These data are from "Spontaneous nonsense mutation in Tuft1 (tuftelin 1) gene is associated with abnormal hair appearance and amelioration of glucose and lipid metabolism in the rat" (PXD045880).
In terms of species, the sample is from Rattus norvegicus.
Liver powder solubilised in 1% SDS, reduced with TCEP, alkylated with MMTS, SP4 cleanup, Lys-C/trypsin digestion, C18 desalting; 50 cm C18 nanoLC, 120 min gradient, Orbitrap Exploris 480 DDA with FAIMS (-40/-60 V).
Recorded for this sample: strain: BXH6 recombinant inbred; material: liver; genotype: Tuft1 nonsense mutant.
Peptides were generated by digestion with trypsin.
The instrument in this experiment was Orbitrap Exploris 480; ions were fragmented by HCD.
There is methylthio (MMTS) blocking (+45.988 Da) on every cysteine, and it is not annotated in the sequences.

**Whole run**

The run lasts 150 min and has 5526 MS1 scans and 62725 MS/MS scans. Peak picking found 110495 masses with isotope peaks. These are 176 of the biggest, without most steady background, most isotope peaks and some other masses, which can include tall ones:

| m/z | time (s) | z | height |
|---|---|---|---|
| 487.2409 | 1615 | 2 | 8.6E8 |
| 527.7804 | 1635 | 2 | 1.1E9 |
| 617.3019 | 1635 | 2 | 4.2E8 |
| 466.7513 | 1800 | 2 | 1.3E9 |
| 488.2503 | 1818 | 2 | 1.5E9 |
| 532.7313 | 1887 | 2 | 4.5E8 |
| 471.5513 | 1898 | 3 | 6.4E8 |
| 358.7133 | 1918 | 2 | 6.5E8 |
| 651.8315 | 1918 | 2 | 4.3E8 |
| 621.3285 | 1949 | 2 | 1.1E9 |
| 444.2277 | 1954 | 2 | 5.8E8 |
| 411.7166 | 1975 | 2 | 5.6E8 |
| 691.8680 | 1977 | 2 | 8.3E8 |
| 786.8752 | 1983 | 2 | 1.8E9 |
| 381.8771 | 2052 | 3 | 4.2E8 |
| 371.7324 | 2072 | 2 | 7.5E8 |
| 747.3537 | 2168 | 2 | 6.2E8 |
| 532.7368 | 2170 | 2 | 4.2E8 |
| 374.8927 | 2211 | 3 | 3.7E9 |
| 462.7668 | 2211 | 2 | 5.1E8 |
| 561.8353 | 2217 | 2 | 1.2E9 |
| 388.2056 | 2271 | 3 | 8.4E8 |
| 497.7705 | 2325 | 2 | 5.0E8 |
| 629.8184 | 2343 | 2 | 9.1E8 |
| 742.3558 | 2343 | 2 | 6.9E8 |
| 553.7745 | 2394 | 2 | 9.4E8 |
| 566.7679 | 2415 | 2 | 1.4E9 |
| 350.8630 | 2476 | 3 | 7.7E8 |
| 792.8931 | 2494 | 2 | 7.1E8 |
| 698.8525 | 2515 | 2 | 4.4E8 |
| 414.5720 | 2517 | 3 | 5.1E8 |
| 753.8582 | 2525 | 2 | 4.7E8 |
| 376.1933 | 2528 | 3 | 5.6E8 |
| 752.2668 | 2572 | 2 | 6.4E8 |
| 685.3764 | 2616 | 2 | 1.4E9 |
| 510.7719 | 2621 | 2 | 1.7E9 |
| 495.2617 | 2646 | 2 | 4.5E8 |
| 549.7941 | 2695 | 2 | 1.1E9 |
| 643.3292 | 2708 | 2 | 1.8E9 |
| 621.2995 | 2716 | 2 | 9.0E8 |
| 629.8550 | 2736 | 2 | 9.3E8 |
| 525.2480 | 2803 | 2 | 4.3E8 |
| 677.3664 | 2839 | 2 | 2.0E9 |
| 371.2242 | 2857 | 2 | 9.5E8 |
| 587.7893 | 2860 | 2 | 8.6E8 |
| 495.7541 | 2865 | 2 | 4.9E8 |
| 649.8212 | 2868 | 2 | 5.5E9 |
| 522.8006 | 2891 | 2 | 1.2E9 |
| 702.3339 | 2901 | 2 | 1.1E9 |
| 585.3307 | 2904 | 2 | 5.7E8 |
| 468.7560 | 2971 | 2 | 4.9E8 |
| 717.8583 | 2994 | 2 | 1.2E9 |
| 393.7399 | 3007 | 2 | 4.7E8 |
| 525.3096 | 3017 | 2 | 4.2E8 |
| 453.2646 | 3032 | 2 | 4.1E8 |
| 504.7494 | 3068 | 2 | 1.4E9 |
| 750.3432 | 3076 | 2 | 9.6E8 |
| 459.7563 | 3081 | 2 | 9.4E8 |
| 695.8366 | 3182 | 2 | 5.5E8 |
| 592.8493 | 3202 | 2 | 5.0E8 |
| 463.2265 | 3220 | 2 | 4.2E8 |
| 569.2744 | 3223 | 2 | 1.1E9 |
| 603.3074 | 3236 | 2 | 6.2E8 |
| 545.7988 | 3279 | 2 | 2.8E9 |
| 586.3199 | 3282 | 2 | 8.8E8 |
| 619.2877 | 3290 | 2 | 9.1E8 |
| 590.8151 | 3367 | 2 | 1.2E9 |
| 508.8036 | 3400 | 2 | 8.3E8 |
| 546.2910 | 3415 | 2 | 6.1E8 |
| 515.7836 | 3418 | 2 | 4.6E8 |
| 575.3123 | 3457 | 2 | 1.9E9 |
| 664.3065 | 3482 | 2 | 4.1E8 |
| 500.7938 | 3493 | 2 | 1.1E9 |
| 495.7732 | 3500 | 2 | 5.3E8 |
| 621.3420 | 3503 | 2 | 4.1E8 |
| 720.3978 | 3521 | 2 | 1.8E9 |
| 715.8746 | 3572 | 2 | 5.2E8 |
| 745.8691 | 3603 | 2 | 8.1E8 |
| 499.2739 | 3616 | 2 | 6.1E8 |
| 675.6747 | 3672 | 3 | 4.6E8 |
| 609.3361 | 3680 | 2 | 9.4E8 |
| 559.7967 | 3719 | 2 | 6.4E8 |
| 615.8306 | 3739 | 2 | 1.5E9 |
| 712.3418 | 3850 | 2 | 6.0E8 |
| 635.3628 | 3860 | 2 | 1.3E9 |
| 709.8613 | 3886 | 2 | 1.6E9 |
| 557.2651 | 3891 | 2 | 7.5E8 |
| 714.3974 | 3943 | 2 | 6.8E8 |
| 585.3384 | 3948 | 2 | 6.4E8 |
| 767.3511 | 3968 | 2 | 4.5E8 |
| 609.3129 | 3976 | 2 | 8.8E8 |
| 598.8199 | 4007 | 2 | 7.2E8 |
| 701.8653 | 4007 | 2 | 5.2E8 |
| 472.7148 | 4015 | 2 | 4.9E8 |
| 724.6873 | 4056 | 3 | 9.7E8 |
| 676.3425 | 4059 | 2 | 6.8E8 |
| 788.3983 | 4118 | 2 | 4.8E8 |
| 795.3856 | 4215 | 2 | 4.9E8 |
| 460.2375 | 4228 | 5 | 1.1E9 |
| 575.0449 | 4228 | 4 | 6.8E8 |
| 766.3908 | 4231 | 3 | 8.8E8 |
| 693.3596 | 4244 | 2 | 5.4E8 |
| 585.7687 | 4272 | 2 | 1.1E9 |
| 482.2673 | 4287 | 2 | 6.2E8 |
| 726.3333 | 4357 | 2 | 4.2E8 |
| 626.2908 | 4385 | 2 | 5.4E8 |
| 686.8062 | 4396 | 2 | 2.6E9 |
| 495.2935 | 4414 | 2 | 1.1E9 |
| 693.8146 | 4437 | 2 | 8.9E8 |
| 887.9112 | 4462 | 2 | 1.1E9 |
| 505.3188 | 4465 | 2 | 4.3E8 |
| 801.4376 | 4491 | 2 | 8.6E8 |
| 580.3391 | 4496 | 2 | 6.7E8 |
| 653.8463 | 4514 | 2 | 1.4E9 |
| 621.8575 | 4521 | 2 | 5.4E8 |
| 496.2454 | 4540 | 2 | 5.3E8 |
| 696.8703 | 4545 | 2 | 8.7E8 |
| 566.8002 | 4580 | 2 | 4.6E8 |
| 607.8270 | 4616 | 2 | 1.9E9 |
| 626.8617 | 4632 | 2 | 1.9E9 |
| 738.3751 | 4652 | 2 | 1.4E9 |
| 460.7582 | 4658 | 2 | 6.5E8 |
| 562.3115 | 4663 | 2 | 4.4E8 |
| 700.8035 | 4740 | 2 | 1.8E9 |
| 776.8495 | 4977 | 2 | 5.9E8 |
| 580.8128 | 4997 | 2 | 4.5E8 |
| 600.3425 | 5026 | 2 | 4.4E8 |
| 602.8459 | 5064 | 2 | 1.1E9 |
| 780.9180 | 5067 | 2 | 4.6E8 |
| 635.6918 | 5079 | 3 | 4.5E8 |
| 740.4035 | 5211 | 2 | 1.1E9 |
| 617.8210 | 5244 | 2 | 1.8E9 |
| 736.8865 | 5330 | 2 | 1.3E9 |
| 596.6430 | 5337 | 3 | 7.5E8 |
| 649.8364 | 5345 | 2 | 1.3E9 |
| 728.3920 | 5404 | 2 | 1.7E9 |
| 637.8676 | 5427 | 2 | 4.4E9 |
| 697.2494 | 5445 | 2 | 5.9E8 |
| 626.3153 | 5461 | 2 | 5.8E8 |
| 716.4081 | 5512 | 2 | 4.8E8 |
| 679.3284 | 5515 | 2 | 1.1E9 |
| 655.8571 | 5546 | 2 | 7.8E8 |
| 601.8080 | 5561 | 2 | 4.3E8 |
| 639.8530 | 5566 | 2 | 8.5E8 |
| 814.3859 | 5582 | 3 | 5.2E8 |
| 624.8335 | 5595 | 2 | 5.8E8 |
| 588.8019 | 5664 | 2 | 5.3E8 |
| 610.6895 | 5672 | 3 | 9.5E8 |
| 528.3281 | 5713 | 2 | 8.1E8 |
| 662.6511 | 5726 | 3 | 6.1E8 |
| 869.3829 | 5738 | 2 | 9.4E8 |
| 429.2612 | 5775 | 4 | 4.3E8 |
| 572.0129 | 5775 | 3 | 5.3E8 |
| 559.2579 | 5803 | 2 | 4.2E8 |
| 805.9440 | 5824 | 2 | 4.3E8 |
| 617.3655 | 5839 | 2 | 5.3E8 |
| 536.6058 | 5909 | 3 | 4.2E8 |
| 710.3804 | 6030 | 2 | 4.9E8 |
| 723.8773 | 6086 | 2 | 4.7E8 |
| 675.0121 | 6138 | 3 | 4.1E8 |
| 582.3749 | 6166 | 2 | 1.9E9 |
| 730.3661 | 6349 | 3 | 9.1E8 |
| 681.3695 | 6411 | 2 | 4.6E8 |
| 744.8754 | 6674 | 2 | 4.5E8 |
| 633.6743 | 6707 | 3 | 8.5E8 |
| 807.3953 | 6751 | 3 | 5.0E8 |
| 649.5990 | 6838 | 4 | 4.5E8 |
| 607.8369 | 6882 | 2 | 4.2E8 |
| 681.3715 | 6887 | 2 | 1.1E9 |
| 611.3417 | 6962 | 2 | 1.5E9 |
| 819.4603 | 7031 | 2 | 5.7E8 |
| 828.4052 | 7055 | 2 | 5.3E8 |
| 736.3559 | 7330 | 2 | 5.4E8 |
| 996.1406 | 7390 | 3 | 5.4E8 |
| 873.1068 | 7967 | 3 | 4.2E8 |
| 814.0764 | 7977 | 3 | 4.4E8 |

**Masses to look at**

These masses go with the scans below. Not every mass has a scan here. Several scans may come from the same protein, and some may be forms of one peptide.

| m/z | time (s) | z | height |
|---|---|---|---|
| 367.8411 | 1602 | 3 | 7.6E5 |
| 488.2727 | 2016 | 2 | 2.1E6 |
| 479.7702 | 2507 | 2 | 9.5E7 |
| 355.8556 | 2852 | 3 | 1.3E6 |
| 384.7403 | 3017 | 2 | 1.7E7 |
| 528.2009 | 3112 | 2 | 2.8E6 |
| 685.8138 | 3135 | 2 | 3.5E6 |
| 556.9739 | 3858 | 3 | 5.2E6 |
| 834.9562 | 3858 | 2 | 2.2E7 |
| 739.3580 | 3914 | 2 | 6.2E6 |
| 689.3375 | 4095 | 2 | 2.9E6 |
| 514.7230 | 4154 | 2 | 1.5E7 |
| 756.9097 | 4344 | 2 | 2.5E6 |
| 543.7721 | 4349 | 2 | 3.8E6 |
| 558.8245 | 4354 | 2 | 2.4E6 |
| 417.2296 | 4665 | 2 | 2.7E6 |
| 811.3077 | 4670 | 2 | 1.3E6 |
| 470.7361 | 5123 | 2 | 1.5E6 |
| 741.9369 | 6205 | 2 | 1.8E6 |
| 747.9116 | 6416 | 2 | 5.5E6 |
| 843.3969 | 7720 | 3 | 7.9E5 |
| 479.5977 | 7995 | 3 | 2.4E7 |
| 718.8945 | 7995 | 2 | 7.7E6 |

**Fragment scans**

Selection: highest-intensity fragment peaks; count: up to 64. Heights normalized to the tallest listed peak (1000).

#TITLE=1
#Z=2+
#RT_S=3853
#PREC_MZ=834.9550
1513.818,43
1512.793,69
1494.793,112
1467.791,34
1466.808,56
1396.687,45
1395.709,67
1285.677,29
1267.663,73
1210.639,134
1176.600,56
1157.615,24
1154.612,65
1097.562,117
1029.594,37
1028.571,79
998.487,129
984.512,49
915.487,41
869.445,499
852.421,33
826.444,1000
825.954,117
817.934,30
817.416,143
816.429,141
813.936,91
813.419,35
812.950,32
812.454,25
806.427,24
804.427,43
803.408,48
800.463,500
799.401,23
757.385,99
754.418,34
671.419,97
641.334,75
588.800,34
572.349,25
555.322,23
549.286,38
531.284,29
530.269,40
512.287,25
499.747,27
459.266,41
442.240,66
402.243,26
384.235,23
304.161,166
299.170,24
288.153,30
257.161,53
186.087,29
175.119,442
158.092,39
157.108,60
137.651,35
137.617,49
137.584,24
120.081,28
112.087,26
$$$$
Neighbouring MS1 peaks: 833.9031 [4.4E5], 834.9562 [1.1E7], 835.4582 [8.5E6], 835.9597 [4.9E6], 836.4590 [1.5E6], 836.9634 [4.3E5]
Ranked matches:
  RVQQEIDEVIGQVR (almost certain, 99%)
Fragment assignments:
y1: 175.119
y3: 402.243
y4: 459.266
y5: 572.349
y6: 671.419
y7: 800.463
y8: 915.487
y9: 1028.571
y10: 1157.615
y11: 1285.677
y13: 1512.793
b3: 384.235
b4: 512.287
b5: 641.334
b6: 754.418
b7: 869.445
b8: 998.487
b8^2: 499.747
b9: 1097.562
b9^2: 549.286
b10: 1210.639
b11: 1267.663
b12: 1395.709
b13: 1494.793
y1-H2O: 157.108
y1-NH3: 158.092
y2-NH3: 257.161
y4-NH3: 442.240
y5-NH3: 555.322
b7-NH3: 852.421
prec-H2O^2: 825.954
prec-NH3^2: 826.444
internal-GQ: 186.087
internal-IGQ: 299.170
R-NH3 immonium: 112.087

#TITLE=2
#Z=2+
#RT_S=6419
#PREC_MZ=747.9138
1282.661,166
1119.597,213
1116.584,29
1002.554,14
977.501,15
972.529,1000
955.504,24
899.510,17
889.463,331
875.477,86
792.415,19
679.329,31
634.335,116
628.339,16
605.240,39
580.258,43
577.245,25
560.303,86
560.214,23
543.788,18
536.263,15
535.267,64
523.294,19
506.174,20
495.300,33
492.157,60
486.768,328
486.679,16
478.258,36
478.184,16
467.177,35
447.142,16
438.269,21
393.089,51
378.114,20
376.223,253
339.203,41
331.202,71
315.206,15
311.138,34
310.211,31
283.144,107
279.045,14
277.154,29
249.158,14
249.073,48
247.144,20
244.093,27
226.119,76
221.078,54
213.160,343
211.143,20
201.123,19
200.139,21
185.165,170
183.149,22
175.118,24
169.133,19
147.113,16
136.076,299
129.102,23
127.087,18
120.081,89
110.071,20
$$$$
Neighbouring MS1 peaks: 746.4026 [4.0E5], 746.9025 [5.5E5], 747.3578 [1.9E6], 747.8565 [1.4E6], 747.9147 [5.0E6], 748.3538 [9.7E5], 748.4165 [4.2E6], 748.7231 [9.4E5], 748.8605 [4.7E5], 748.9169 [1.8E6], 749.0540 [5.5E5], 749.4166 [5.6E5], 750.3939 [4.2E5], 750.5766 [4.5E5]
Ranked matches:
  VLYFPQIVSMAAR (almost certain, 99%)
Fragment assignments:
y1: 175.118
y5: 535.267
y6: 634.335
y8: 875.477
y9: 972.529
y9^2: 486.768
y10: 1119.597
y10^2: 560.303
y11: 1282.661
b2: 213.160
b3: 376.223
b4: 523.294
y9-NH3: 955.504
y9-NH3^2: 478.258
a2: 185.165
a4: 495.300
internal-PQ: 226.119
internal-LY-CO: 249.158
internal-LY: 277.154
internal-YF-CO: 283.144
internal-YF: 311.138
internal-PQI: 339.203
internal-PQIV: 438.269
F immonium: 120.081
Y immonium: 136.076

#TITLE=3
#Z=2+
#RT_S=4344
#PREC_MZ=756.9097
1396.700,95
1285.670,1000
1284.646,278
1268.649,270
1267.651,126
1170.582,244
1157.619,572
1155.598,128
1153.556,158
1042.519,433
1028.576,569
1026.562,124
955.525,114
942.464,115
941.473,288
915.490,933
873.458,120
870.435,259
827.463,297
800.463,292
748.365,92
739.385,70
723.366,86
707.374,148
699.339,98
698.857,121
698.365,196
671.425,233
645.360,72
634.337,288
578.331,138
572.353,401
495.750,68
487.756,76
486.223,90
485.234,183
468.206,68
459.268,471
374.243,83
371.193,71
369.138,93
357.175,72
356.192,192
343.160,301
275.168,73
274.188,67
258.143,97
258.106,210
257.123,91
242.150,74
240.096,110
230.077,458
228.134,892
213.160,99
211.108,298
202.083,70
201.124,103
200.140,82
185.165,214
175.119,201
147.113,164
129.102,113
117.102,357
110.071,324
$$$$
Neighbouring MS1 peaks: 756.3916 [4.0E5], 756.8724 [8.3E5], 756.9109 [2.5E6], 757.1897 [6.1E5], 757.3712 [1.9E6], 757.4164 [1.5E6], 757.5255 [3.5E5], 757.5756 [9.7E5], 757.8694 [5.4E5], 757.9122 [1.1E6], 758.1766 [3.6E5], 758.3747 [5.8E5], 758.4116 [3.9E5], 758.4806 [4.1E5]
Relative to scan 1, this peptide measures about 156.09 Da lighter. Shared peaks include that scan's y4, y5, y6, y7, y8, y9, y10 and y11. Shifted by that mass: that scan's b4 to 356.192 (b3 here), b5 to 485.234 (b4 here).
Ranked matches:
  VQQEIDEVIGQVR (almost certain, 99%)
Fragment assignments:
y1: 175.119
y2: 274.188
y4: 459.268
y5: 572.353
y6: 671.425
y7: 800.463
y8: 915.490
y9: 1028.576
y10: 1157.619
y11: 1285.670
y12^2: 707.374
b2: 228.134
b3: 356.192
b4: 485.234
y11-NH3: 1268.649
y11-H2O^2: 634.337
y12-NH3: 1396.700
y12-H2O^2: 698.365
y12-NH3^2: 698.857
b2-NH3: 211.108
b4-NH3: 468.206
a2: 200.140
internal-VI-CO: 185.165
internal-VI: 213.160
internal-QE-H2O: 240.096
internal-QQ: 257.123
internal-QE: 258.106
internal-QEI: 371.193
internal-QEID: 486.223

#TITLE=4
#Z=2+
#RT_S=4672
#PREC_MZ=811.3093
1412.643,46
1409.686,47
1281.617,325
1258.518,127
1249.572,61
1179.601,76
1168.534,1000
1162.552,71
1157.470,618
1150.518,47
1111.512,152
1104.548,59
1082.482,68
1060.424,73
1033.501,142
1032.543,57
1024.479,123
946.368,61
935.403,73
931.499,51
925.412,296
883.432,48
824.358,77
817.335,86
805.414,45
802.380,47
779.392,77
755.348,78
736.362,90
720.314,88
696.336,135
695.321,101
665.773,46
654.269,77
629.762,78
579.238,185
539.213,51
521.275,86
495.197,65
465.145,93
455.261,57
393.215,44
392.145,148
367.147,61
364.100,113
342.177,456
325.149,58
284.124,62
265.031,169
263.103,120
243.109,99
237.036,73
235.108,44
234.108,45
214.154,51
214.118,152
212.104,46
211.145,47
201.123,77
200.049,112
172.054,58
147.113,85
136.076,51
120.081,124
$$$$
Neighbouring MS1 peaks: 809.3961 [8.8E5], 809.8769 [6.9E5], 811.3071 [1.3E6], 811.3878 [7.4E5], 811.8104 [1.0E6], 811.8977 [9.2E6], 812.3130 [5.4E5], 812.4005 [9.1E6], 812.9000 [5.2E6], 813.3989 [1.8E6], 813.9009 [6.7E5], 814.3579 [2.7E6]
Ranked matches:
  DCVTPNEYTAACSR (almost certain, 99%)
Fragment assignments:
y6: 654.269
y7: 817.335
y8: 946.368
y9: 1060.424
y10: 1157.470
y10^2: 579.238
y11: 1258.518
y11^2: 629.762
b2: 265.031
b3: 364.100
b4: 465.145
a2: 237.036
Y immonium: 136.076

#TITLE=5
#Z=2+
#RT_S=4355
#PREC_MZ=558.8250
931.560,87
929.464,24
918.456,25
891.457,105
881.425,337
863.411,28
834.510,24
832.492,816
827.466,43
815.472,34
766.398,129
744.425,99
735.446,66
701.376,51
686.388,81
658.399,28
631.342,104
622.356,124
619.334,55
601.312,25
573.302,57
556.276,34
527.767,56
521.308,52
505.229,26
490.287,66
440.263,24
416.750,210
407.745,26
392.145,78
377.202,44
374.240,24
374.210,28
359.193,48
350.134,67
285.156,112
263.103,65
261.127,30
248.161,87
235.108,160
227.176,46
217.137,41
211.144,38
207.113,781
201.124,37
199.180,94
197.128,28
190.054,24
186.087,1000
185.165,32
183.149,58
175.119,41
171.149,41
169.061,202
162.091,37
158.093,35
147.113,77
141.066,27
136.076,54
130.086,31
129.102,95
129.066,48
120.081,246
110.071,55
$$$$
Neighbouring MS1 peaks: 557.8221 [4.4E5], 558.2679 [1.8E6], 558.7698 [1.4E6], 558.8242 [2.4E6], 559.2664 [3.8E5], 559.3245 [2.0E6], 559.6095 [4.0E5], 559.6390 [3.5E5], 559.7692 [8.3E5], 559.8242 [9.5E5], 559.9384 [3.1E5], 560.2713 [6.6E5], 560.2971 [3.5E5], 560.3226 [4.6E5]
Ranked matches:
  GQVPLTFNIK (almost certain, 99%)
Fragment assignments:
y1: 147.113
y3: 374.240
y4: 521.308
y5: 622.356
y6: 735.446
y7: 832.492
y7^2: 416.750
y8: 931.560
b2: 186.087
b3: 285.156
y1-H2O: 129.102
y1-NH3: 130.086
y7-NH3: 815.472
y7-H2O^2: 407.745
b2-NH3: 169.061
a2: 158.093
internal-PL-CO: 183.149
internal-VP: 197.128
internal-PL: 211.144
internal-PLTFN: 573.302
internal-PLTFNI: 686.388
F immonium: 120.081
Looks chimeric with: ILM(ox)LGLDAAGK, charge 2, m/z 559.32; its peaks: b2 227.176, b3 374.210, y7 631.342, y8 744.425, y9 891.457

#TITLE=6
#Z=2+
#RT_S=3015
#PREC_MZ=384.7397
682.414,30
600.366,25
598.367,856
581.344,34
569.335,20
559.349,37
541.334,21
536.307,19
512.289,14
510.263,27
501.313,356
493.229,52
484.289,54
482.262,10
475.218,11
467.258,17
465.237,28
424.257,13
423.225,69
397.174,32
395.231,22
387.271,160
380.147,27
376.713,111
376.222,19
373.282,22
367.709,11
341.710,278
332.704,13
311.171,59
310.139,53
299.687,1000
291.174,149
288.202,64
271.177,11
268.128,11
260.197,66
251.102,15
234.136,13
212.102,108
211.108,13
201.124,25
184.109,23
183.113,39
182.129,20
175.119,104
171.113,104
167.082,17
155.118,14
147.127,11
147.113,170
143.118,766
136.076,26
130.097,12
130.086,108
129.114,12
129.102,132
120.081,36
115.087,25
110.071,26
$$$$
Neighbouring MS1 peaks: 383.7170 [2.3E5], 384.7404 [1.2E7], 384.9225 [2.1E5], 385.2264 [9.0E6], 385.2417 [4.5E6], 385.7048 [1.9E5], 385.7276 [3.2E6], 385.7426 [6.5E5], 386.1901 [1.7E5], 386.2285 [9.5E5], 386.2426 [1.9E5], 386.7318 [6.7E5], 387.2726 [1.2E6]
Ranked matches:
  GIPNVLR (highly likely, 90%)
Fragment assignments:
y1: 175.119
y2: 288.202
y3: 387.271
y4: 501.313
y5: 598.367
y5^2: 299.687
b2: 171.113
y2-NH3: 271.177
y4-NH3: 484.289
y5-NH3: 581.344
y5-NH3^2: 291.174
a2: 143.118
internal-PN-CO: 184.109
internal-PN: 212.102
internal-PNV: 311.171
internal-IPNV: 424.257
R immonium: 129.114

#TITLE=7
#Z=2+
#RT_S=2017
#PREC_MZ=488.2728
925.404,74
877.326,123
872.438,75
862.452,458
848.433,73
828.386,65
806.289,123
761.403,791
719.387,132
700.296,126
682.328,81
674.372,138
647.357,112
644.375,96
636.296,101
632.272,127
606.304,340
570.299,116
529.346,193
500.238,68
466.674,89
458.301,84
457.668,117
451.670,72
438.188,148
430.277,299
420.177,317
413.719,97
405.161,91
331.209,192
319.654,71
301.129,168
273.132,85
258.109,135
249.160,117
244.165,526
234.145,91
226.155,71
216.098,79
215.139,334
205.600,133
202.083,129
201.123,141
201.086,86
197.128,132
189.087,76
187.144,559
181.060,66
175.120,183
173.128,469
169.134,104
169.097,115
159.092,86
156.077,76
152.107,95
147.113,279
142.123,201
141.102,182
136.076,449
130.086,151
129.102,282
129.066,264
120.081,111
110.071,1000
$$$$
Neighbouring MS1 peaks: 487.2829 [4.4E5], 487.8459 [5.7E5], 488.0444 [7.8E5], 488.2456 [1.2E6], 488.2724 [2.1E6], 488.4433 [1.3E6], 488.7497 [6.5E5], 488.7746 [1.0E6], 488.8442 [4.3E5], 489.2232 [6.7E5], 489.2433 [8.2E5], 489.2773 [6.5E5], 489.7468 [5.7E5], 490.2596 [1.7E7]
Ranked matches:
  LTSTDTLPK (almost certain, 99%)
Fragment assignments:
y1: 147.113
y2: 244.165
y4: 458.301
y6: 674.372
y7: 761.403
y8: 862.452
b2: 215.139
y1-H2O: 129.102
y1-NH3: 130.086
y2-H2O: 226.155
b2-H2O: 197.128
b5-H2O: 500.238
a2: 187.144
internal-TSTD: 405.161

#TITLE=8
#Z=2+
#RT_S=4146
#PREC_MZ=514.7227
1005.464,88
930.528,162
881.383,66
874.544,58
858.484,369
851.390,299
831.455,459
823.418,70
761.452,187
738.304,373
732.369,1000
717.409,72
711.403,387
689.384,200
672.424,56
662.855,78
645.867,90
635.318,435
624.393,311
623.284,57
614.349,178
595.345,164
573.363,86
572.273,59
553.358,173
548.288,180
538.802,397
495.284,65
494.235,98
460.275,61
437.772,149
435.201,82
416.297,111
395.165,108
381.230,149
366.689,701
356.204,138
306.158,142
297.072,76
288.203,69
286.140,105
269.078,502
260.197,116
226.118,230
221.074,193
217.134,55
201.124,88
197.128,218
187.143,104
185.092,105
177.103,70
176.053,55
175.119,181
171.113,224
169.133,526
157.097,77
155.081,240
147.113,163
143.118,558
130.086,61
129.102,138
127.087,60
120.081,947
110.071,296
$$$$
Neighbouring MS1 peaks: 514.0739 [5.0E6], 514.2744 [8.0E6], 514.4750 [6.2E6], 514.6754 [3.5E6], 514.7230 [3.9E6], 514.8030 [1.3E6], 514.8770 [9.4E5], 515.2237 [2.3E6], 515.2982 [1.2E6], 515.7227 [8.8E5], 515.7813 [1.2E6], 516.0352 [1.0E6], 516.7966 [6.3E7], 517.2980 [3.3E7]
Ranked matches:
  FCPSIEMR (almost certain, 99%)
Fragment assignments:
y1: 175.119
y2: 306.158
y3: 435.201
y4: 548.288
y5: 635.318
y6: 732.369
y6^2: 366.689
b2: 297.072
a2: 269.078
F immonium: 120.081

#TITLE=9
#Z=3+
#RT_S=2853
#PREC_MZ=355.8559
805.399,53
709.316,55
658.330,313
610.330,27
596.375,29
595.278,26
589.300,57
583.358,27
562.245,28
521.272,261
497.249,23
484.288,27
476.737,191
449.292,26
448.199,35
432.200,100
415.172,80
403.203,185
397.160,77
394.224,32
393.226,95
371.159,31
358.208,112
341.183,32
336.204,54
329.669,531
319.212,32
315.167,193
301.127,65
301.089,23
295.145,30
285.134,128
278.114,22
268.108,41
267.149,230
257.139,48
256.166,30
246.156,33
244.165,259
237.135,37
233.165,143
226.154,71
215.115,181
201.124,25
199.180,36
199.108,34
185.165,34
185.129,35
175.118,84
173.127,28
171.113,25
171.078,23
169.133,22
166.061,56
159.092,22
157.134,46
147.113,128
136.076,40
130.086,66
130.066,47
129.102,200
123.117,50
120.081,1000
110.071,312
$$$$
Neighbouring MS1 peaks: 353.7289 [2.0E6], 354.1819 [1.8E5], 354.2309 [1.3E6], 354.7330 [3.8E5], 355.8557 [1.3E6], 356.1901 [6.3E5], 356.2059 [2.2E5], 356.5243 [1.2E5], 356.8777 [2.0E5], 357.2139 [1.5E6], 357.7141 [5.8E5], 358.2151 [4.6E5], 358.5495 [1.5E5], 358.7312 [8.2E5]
Ranked matches:
  LFFHYNPK (almost certain, 99%)
Fragment assignments:
y1: 147.113
y2: 244.165
y3: 358.208
y4: 521.272
y5: 658.330
y5^2: 329.669
y6: 805.399
y6^2: 403.203
y7^2: 476.737
y1-H2O: 129.102
y1-NH3: 130.086
y2-H2O: 226.154
y3-NH3: 341.183
a2: 233.165
internal-FH-CO: 257.139
internal-FF-CO: 267.149
internal-YN: 278.114
internal-FH: 285.134
internal-FF: 295.145
internal-HY: 301.127
internal-HYN: 415.172
internal-FFH: 432.200
internal-FHY: 448.199
H immonium: 110.071
F immonium: 120.081
Y immonium: 136.076

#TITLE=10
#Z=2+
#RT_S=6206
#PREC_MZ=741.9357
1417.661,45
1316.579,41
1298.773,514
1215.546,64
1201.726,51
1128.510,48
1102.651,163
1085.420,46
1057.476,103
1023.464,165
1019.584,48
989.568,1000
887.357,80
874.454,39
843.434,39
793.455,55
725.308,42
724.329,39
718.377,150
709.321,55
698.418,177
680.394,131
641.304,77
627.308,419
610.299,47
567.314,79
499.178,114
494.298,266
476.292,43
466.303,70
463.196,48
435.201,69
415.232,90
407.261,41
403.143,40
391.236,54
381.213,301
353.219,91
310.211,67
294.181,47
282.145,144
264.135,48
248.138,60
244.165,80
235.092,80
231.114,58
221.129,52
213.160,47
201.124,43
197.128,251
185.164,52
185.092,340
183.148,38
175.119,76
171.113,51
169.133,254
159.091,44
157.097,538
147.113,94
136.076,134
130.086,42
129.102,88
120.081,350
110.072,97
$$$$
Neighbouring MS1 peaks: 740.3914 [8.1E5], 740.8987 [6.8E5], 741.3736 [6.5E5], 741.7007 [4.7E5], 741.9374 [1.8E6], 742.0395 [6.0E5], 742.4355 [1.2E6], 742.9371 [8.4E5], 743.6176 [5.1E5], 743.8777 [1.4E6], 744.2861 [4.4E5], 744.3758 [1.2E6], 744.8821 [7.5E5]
Ranked matches:
  SPPVIPVLQEIYK (almost certain, 99%)
Fragment assignments:
y1: 147.113
y8: 989.568
y9: 1102.651
y10: 1201.726
y11: 1298.773
y12^2: 698.418
b2: 185.092
b3: 282.145
b4: 381.213
b5: 494.298
y1-H2O: 129.102
y1-NH3: 130.086
b3-H2O: 264.135
b5-H2O: 476.292
a2: 157.097
a4: 353.219
a5: 466.303
internal-PV-CO: 169.133
internal-VI-CO: 185.164
internal-PV: 197.128
internal-VI: 213.160
internal-PPV: 294.181
internal-PVI: 310.211
internal-PVLQE: 567.314
internal-PVLQEI: 680.394
Y immonium: 136.076

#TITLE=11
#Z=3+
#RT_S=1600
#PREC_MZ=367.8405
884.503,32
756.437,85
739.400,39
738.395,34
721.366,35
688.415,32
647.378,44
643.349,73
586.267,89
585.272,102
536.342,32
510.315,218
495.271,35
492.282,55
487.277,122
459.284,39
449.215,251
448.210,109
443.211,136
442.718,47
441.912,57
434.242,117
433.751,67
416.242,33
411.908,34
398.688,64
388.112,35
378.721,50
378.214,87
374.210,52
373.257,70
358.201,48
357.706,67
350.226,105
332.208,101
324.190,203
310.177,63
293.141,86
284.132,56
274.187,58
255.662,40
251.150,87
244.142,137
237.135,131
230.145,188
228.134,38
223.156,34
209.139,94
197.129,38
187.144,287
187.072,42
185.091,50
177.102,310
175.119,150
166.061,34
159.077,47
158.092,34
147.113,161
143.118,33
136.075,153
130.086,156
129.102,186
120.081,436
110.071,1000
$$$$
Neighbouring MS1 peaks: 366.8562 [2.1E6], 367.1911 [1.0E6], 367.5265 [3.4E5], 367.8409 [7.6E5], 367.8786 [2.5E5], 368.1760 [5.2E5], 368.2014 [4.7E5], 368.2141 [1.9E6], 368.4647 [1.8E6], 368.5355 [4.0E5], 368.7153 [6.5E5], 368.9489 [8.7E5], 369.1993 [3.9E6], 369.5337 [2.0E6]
Ranked matches:
  GFTCHHVVR (almost certain, 99%)
Fragment assignments:
y1: 175.119
y2: 274.187
y3: 373.257
y4: 510.315
y4^2: 255.662
y5: 647.378
y5^2: 324.190
y6^2: 398.688
y7^2: 449.215
y1-NH3: 158.092
a2: 177.102
internal-HV-CO: 209.139
internal-HV: 237.135
internal-TCH: 388.112
H immonium: 110.071
F immonium: 120.081

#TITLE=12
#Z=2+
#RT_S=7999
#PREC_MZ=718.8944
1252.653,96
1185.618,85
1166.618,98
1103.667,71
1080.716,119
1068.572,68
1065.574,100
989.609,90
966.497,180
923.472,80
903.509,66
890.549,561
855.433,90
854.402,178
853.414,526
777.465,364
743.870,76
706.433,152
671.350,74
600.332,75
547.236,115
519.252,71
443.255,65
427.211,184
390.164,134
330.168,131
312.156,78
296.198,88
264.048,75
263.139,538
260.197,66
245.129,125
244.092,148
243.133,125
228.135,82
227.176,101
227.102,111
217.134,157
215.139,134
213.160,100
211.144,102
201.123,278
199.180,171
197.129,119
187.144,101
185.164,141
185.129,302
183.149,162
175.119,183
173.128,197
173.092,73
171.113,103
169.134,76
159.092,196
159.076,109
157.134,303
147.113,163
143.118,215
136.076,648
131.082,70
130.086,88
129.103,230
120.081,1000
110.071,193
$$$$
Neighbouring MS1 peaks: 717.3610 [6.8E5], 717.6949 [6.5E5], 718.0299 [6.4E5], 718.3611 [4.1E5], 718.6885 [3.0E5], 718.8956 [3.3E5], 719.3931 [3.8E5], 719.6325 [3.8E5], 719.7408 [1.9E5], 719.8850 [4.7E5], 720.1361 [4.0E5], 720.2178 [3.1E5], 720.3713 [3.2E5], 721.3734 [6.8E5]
Ranked matches:
  ALCNVIASLIFAR (almost certain, 99%)
Fragment assignments:
y1: 175.119
y6: 706.433
y7: 777.465
y8: 890.549
y9: 989.609
y10: 1103.667
y11: 1252.653
b2: 185.129
b5: 547.236
a2: 157.134
F immonium: 120.081

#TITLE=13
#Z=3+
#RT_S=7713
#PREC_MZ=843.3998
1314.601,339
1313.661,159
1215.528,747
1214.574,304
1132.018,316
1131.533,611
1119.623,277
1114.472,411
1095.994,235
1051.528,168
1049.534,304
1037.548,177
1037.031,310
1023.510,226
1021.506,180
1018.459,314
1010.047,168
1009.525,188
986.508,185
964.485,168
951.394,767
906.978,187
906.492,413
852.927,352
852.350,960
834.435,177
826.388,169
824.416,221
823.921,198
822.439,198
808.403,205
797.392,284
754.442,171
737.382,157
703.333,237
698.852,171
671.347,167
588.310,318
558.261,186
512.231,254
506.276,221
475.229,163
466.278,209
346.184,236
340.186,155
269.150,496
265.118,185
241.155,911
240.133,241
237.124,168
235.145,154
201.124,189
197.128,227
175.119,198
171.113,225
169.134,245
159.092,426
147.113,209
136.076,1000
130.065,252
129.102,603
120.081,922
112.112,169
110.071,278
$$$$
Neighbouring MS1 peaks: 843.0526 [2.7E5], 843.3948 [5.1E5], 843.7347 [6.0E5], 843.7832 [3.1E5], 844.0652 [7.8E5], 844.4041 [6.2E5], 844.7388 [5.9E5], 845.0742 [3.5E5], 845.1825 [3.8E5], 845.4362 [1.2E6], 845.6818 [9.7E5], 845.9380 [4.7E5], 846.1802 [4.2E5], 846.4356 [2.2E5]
Ranked matches:
  KEPGAFDWSPVVTYVCDLEGNR (highly likely, 90%)
Fragment assignments:
y1: 175.119
y3: 346.184
y4: 475.229
y5: 588.310
y6: 703.333
y7: 852.350
y8: 951.394
y9: 1114.472
y10: 1215.528
y11: 1314.601
b9: 1018.459
b10^2: 558.261
b11: 1214.574
b12: 1313.661
b2-H2O: 240.133
b13-H2O^2: 698.852
internal-PV-CO: 169.134
internal-PV: 197.128
internal-VT: 201.124
internal-TY-CO: 237.124
internal-TY: 265.118
F immonium: 120.081
Y immonium: 136.076
W immonium: 159.092

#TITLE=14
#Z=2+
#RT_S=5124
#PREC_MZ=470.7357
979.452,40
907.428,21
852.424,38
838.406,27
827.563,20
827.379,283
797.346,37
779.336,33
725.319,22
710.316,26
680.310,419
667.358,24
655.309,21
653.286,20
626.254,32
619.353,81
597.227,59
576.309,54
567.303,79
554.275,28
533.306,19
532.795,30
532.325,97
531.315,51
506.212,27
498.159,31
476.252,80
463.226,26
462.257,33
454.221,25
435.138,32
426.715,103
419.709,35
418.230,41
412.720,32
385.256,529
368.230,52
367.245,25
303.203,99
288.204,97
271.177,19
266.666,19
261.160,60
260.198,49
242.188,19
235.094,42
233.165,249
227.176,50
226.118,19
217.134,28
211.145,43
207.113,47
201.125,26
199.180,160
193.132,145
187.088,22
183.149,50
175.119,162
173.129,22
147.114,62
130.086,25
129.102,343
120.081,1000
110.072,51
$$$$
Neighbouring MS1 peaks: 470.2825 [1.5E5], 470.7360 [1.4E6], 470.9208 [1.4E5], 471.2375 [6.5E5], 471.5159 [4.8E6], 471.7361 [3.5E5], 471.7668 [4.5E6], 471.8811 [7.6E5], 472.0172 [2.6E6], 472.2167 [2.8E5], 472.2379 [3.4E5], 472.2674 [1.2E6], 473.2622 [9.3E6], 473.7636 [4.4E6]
Ranked matches:
  IFCLDGVK (almost certain, 99%)
Fragment assignments:
y1: 147.114
y3: 303.203
y4: 418.230
y5: 531.315
y6: 680.310
y7: 827.379
b2: 261.160
y1-H2O: 129.102
y1-NH3: 130.086
a2: 233.165
internal-CLDG: 435.138
F immonium: 120.081

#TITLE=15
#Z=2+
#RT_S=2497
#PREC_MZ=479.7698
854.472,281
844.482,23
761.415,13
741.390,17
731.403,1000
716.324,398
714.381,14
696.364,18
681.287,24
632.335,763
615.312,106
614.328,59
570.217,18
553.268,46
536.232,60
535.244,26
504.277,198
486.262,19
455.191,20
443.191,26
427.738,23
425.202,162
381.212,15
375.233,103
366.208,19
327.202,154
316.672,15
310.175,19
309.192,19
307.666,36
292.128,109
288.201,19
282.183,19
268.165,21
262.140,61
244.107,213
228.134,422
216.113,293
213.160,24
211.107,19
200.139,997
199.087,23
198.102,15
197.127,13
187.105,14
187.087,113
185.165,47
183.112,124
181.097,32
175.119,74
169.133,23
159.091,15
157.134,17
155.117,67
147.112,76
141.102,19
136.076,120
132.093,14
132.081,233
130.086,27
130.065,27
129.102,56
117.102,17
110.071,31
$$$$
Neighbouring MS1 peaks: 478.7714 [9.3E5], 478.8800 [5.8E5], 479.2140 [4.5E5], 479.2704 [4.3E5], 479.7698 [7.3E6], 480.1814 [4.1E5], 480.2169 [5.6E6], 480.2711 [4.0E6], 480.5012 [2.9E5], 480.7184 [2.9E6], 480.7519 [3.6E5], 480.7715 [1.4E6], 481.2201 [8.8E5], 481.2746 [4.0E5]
Ranked matches:
  NLVQESLR (almost certain, 99%)
Fragment assignments:
y1: 175.119
y2: 288.201
y3: 375.233
y4: 504.277
y5: 632.335
y5^2: 316.672
y6: 731.403
y6^2: 366.208
y7: 844.482
b2: 228.134
b3: 327.202
y4-H2O: 486.262
y5-H2O: 614.328
y5-NH3: 615.312
y5-H2O^2: 307.666
y6-NH3: 714.381
b2-NH3: 211.107
b3-H2O: 309.192
b3-NH3: 310.175
a2: 200.139
internal-LV-CO: 185.165
internal-LV: 213.160

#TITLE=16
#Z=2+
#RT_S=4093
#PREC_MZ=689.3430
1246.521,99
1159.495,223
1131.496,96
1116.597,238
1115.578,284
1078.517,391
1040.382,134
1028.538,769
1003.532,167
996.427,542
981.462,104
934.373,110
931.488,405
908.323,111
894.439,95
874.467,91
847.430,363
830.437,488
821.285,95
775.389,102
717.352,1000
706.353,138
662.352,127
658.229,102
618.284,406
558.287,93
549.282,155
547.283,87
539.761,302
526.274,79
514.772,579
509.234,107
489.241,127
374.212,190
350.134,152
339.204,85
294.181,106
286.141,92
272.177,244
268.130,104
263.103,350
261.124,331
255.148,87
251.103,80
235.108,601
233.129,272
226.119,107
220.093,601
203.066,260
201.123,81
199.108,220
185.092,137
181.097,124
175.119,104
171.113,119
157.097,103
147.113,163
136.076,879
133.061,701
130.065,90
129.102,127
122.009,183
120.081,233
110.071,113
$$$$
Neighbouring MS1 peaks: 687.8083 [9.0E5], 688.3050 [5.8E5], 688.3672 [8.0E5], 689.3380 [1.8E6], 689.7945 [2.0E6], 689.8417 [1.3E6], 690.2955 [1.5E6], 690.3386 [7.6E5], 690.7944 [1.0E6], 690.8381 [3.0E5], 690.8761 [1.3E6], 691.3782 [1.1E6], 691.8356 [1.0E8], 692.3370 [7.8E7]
Ranked matches:
  DFSPTIVEDQAR (highly likely, 90%)
Fragment assignments:
y1: 175.119
y3: 374.212
y4: 489.241
y5: 618.284
y6: 717.352
y7: 830.437
y8: 931.488
y9: 1028.538
y9^2: 514.772
y10: 1115.578
y10^2: 558.287
b2: 263.103
b3: 350.134
y10-H2O^2: 549.282
a2: 235.108
internal-SPT-H2O: 268.130
internal-SPT: 286.141
F immonium: 120.081
Looks chimeric with: LPQPPEGQCYSN, charge 2, m/z 689.79; its peaks: y1 133.061, y2 220.093, b3 339.204, b6 662.352, b8 847.430, b9 996.427, y9 1040.382, b10 1159.495, b11 1246.521

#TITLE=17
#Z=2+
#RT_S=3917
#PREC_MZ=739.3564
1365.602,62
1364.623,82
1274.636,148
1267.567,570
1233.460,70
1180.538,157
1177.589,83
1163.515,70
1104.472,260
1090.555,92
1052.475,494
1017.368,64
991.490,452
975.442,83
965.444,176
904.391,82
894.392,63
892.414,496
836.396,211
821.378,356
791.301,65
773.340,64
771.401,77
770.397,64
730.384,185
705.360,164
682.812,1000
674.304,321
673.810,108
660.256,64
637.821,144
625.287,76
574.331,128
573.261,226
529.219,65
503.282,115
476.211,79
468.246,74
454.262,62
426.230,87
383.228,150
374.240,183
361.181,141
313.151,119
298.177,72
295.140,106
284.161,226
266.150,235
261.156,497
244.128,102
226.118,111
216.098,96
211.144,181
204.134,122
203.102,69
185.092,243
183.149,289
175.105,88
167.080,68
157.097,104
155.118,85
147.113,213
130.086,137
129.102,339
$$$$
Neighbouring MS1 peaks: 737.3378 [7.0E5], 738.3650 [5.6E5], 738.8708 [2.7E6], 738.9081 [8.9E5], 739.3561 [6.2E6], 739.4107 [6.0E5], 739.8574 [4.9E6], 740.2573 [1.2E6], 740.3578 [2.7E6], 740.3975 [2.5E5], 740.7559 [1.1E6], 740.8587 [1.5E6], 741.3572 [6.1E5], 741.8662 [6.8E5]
Ranked matches:
  LPSQSEMMAEINK (almost certain, 99%)
Fragment assignments:
y1: 147.113
y2: 261.156
y3: 374.240
y4: 503.282
y6: 705.360
y7: 836.396
y8: 965.444
y9: 1052.475
y10: 1180.538
y11: 1267.567
y12: 1364.623
y12^2: 682.812
b2: 211.144
b3: 298.177
b4: 426.230
b8: 904.391
b10: 1104.472
y1-H2O: 129.102
y1-NH3: 130.086
y2-NH3: 244.128
y10-NH3: 1163.515
y12-H2O^2: 673.810
y12-NH3^2: 674.304
b6-NH3: 625.287
a2: 183.149
internal-PS-CO: 157.097
internal-PS-H2O: 167.080
internal-PS: 185.092
internal-SQ: 216.098
internal-PSQ-H2O: 295.140
internal-PSQ: 313.151

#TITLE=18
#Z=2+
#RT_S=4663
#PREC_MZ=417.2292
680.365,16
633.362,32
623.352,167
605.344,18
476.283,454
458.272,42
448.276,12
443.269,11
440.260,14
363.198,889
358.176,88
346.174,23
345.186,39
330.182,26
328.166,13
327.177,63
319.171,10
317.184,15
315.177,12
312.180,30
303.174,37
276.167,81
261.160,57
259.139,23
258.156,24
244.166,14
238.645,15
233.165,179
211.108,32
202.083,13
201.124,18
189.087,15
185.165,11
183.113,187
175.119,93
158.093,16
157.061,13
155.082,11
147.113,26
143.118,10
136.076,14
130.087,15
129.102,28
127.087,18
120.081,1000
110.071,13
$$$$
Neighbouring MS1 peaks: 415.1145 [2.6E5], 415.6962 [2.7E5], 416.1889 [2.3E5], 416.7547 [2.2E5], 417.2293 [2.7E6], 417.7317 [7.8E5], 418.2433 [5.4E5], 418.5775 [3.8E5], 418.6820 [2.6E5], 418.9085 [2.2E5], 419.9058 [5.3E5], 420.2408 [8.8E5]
Ranked matches:
  (pyro)-QVFLSTR (almost certain, 99%)
Fragment assignments:
y1: 175.119
y2: 276.167
y3: 363.198
y4: 476.283
y4^2: 238.645
y5: 623.352
y5^2: 312.180
b2: 211.108
b3: 358.176
y1-NH3: 158.093
y2-H2O: 258.156
y2-NH3: 259.139
y3-H2O: 345.186
y3-NH3: 346.174
y4-H2O: 458.272
y5-H2O: 605.344
y5-H2O^2: 303.174
a2: 183.113
a3: 330.182
internal-ST: 189.087
internal-LS: 201.124
internal-FL-CO: 233.165
internal-FL: 261.160
F immonium: 120.081

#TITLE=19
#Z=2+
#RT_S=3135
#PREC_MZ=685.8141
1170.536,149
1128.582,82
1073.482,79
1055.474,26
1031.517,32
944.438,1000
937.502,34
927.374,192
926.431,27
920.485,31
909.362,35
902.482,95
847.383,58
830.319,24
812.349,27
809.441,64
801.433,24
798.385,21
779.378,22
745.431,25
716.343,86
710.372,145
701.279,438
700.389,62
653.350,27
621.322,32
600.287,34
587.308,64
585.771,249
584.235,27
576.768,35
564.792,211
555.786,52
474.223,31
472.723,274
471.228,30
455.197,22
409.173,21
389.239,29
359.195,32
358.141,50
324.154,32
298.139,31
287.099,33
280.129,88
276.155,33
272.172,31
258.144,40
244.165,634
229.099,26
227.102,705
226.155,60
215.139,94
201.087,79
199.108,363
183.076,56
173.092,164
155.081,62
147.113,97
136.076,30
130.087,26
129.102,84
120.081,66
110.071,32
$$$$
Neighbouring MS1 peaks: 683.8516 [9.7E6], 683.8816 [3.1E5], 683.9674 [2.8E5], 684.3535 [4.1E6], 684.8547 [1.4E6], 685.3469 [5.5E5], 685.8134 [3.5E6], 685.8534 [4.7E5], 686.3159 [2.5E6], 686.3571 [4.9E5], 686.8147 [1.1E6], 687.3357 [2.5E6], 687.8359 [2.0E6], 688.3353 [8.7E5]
Ranked matches:
  EAPEPMELDDPK (almost certain, 99%)
Fragment assignments:
y1: 147.113
y2: 244.165
y3: 359.195
y4: 474.223
y5: 587.308
y6: 716.343
y7: 847.383
y8: 944.438
y8^2: 472.723
y9: 1073.482
y10: 1170.536
y10^2: 585.771
b2: 201.087
b3: 298.139
y1-H2O: 129.102
y1-NH3: 130.087
y2-H2O: 226.155
y8-H2O: 926.431
y9-H2O: 1055.474
y10-H2O^2: 576.768
b2-H2O: 183.076
b3-H2O: 280.129
b4-H2O: 409.173
a2: 173.092
internal-PE-CO: 199.108
internal-PE: 227.102
internal-PM: 229.099
internal-PEP: 324.154
internal-EPM: 358.141
internal-PEPM: 455.197
internal-PMEL: 471.228
internal-PEPME: 584.235
internal-PMELDD: 701.279
Looks chimeric with: EIPETTPVEEVK, charge 2, m/z 685.86; its peaks: y6 700.389, y7 801.433, y8 902.482, y10 1128.582

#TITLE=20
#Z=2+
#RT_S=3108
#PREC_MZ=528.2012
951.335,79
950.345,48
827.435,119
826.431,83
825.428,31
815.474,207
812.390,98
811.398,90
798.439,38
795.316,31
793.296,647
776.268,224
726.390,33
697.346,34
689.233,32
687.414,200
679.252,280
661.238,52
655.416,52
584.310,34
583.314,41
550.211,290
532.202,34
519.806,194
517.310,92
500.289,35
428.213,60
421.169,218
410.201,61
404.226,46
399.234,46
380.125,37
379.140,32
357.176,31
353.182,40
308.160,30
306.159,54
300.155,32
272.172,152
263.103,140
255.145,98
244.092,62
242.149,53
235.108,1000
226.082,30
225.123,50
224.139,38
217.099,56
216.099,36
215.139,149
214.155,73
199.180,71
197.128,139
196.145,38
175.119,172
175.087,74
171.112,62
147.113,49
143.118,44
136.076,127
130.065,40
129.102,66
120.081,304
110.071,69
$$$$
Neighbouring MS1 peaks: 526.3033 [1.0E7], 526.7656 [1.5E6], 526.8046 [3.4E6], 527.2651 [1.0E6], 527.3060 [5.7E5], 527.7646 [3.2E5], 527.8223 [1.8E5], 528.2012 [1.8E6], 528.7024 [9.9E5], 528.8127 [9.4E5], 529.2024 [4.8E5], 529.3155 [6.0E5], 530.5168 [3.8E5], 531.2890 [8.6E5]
Ranked matches:
  DFNEECPR (almost certain, 99%)
Fragment assignments:
y1: 175.119
y2: 272.172
y3: 421.169
y4: 550.211
y5: 679.252
y6: 793.296
b2: 263.103
y2-NH3: 255.145
y4-H2O: 532.202
y5-H2O: 661.238
y6-NH3: 776.268
a2: 235.108
internal-NE-CO: 216.099
internal-NE-H2O: 226.082
internal-NE: 244.092
F immonium: 120.081
Looks chimeric with: QLQGLLQTR, charge 2, m/z 528.81; its peaks: b2 242.149, y3 404.226, y4 517.310, y6 687.414, y7 815.474

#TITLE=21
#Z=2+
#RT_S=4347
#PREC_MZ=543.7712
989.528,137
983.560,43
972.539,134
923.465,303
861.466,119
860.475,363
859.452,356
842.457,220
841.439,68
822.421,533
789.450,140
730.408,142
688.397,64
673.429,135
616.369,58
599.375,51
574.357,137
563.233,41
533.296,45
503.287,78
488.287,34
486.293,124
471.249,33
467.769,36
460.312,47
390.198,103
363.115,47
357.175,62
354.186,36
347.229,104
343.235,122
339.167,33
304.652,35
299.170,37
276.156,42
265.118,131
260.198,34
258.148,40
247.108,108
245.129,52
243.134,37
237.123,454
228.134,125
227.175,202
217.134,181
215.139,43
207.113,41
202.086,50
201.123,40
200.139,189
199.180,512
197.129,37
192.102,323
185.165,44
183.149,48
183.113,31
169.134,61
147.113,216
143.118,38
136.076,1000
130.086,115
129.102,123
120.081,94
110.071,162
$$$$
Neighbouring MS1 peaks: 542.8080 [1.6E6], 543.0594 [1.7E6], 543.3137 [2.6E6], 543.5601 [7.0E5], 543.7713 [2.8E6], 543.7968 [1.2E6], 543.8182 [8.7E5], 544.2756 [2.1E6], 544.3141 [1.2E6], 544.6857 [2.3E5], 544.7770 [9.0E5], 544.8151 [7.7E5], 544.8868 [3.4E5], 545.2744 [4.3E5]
Ranked matches:
  YTCVNLSIK (almost certain, 99%)
Fragment assignments:
y1: 147.113
y2: 260.198
y3: 347.229
y4: 460.312
y5: 574.357
y6: 673.429
y7: 822.421
y8: 923.465
b2: 265.118
y1-H2O: 129.102
y1-NH3: 130.086
b2-H2O: 247.108
a2: 237.123
internal-CVN: 363.115
Y immonium: 136.076

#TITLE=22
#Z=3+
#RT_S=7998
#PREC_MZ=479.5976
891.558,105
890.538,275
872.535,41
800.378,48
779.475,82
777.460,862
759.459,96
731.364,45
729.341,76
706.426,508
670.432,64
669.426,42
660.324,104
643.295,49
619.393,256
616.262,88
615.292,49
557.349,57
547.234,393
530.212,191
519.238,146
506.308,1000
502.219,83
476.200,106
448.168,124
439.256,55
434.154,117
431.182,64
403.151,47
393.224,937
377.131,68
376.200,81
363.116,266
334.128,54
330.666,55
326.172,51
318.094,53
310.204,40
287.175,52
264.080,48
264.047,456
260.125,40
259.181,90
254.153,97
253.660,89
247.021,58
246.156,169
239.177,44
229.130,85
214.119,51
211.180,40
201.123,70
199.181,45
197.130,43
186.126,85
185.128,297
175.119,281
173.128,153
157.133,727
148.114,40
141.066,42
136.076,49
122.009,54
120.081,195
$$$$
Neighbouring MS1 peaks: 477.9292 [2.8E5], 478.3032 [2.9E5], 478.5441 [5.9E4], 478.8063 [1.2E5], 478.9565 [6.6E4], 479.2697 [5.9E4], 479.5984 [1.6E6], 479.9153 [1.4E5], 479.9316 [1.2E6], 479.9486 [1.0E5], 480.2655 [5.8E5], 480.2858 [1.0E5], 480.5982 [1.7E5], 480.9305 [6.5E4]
The same neutral mass as scan 12, in a different charge state and at about the same time. Recurring here: that scan's b2, b5, y1, y6, y7 and y8.
Ranked matches:
  ALCNVIASLIFAR (almost certain, 99%)
Fragment assignments:
y1: 175.119
y2: 246.156
y3: 393.224
y4: 506.308
y4^2: 253.660
y5: 619.393
y5^2: 310.204
y6: 706.426
y7: 777.460
y8: 890.538
b2: 185.128
b3: 334.128
b4: 448.168
b5: 547.234
b6: 660.324
b7: 731.364
y2-NH3: 229.130
y3-NH3: 376.200
y7-H2O: 759.459
y8-H2O: 872.535
b5-NH3: 530.212
b6-NH3: 643.295
b8-H2O: 800.378
a2: 157.133
a5: 519.238
internal-SL-CO: 173.128
internal-SL: 201.123
internal-NV: 214.119
internal-CN: 264.047
internal-CNV: 363.116
internal-LCN: 377.131
internal-LCNV: 476.200
F immonium: 120.081

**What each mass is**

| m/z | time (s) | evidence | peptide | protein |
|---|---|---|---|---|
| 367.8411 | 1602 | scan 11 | GFTCHHVVR | Insr |
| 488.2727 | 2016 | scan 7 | LTSTDTLPK | Epb41 |
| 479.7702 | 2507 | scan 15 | NLVQESLR | Uroc1 |
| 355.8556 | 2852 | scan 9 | LFFHYNPK | Insr |
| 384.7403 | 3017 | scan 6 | GIPNVLR | Uqcrq |
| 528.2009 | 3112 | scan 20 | DFNEECPR | Ilk |
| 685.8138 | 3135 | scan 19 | EAPEPMELDDPK | Stat1 |
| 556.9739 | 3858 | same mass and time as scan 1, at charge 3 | RVQQEIDEVIGQVR | Cyp2d1 (or a close relative) |
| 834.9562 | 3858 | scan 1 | RVQQEIDEVIGQVR | Cyp2d1 (or a close relative) |
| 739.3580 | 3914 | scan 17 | LPSQSEMMAEINK | Fmo5 |
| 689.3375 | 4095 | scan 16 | DFSPTIVEDQAR | Tut7 |
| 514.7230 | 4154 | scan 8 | FCPSIEMR | Uroc1 |
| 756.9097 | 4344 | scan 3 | VQQEIDEVIGQVR | Cyp2d1 (or a close relative) |
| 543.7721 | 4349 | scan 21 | YTCVNLSIK | Gsdmd |
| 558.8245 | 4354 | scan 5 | GQVPLTFNIK | Tut7 |
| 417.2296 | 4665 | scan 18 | (pyro)-QVFLSTR | Fmo5 (or a close relative) |
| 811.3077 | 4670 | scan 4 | DCVTPNEYTAACSR | Vps28 |
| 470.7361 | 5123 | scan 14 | IFCLDGVK | Nnmt |
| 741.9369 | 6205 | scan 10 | SPPVIPVLQEIYK | Tut7 |
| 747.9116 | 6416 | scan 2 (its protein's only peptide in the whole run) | VLYFPQIVSMAAR | Isoc2 (rests on one peptide) |
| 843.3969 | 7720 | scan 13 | KEPGAFDWSPVVTYVCDLEGNR | Nnmt |
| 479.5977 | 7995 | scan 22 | ALCNVIASLIFAR | Cyp2d1 (or a close relative) |
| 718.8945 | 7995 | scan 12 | ALCNVIASLIFAR | Cyp2d1 (or a close relative) |

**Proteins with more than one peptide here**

- Scans 1, 3, 12 and 22: 3 peptides of Cytochrome P450 2D1 (Cyp2d1, P10633). These scans cover residues 184-196 and 333-346 of its 504 residues. Each could also come from a close relative.
- Scans 5, 10 and 16: 3 peptides of RNA uridylyltransferase (Tut7, A0A8I6GE00). These scans cover residues 535-544, 1015-1026 and 1189-1201 of its 1539 residues.
- Scans 8 and 15: 2 peptides of Urocanate hydratase (Uroc1, D3ZIC2). These scans cover residues 79-86 and 377-384 of its 676 residues.
- Scans 9 and 11: 2 peptides of Insulin receptor (Insr, P15127). These scans cover residues 452-459 and 1081-1089 of its 1383 residues.
- Scans 13 and 14: 2 peptides of Nicotinamide N-methyltransferase (Nnmt, A0ABK0M0V0). These scans cover residues 48-55 and 100-121 of its 289 residues.
- Scans 17 and 18: 2 peptides of Flavin-containing monooxygenase 5 (Fmo5, Q8K4C0). These scans cover residues 210-216 and 399-411 of its 533 residues. 1 of the peptides could also come from a close relative.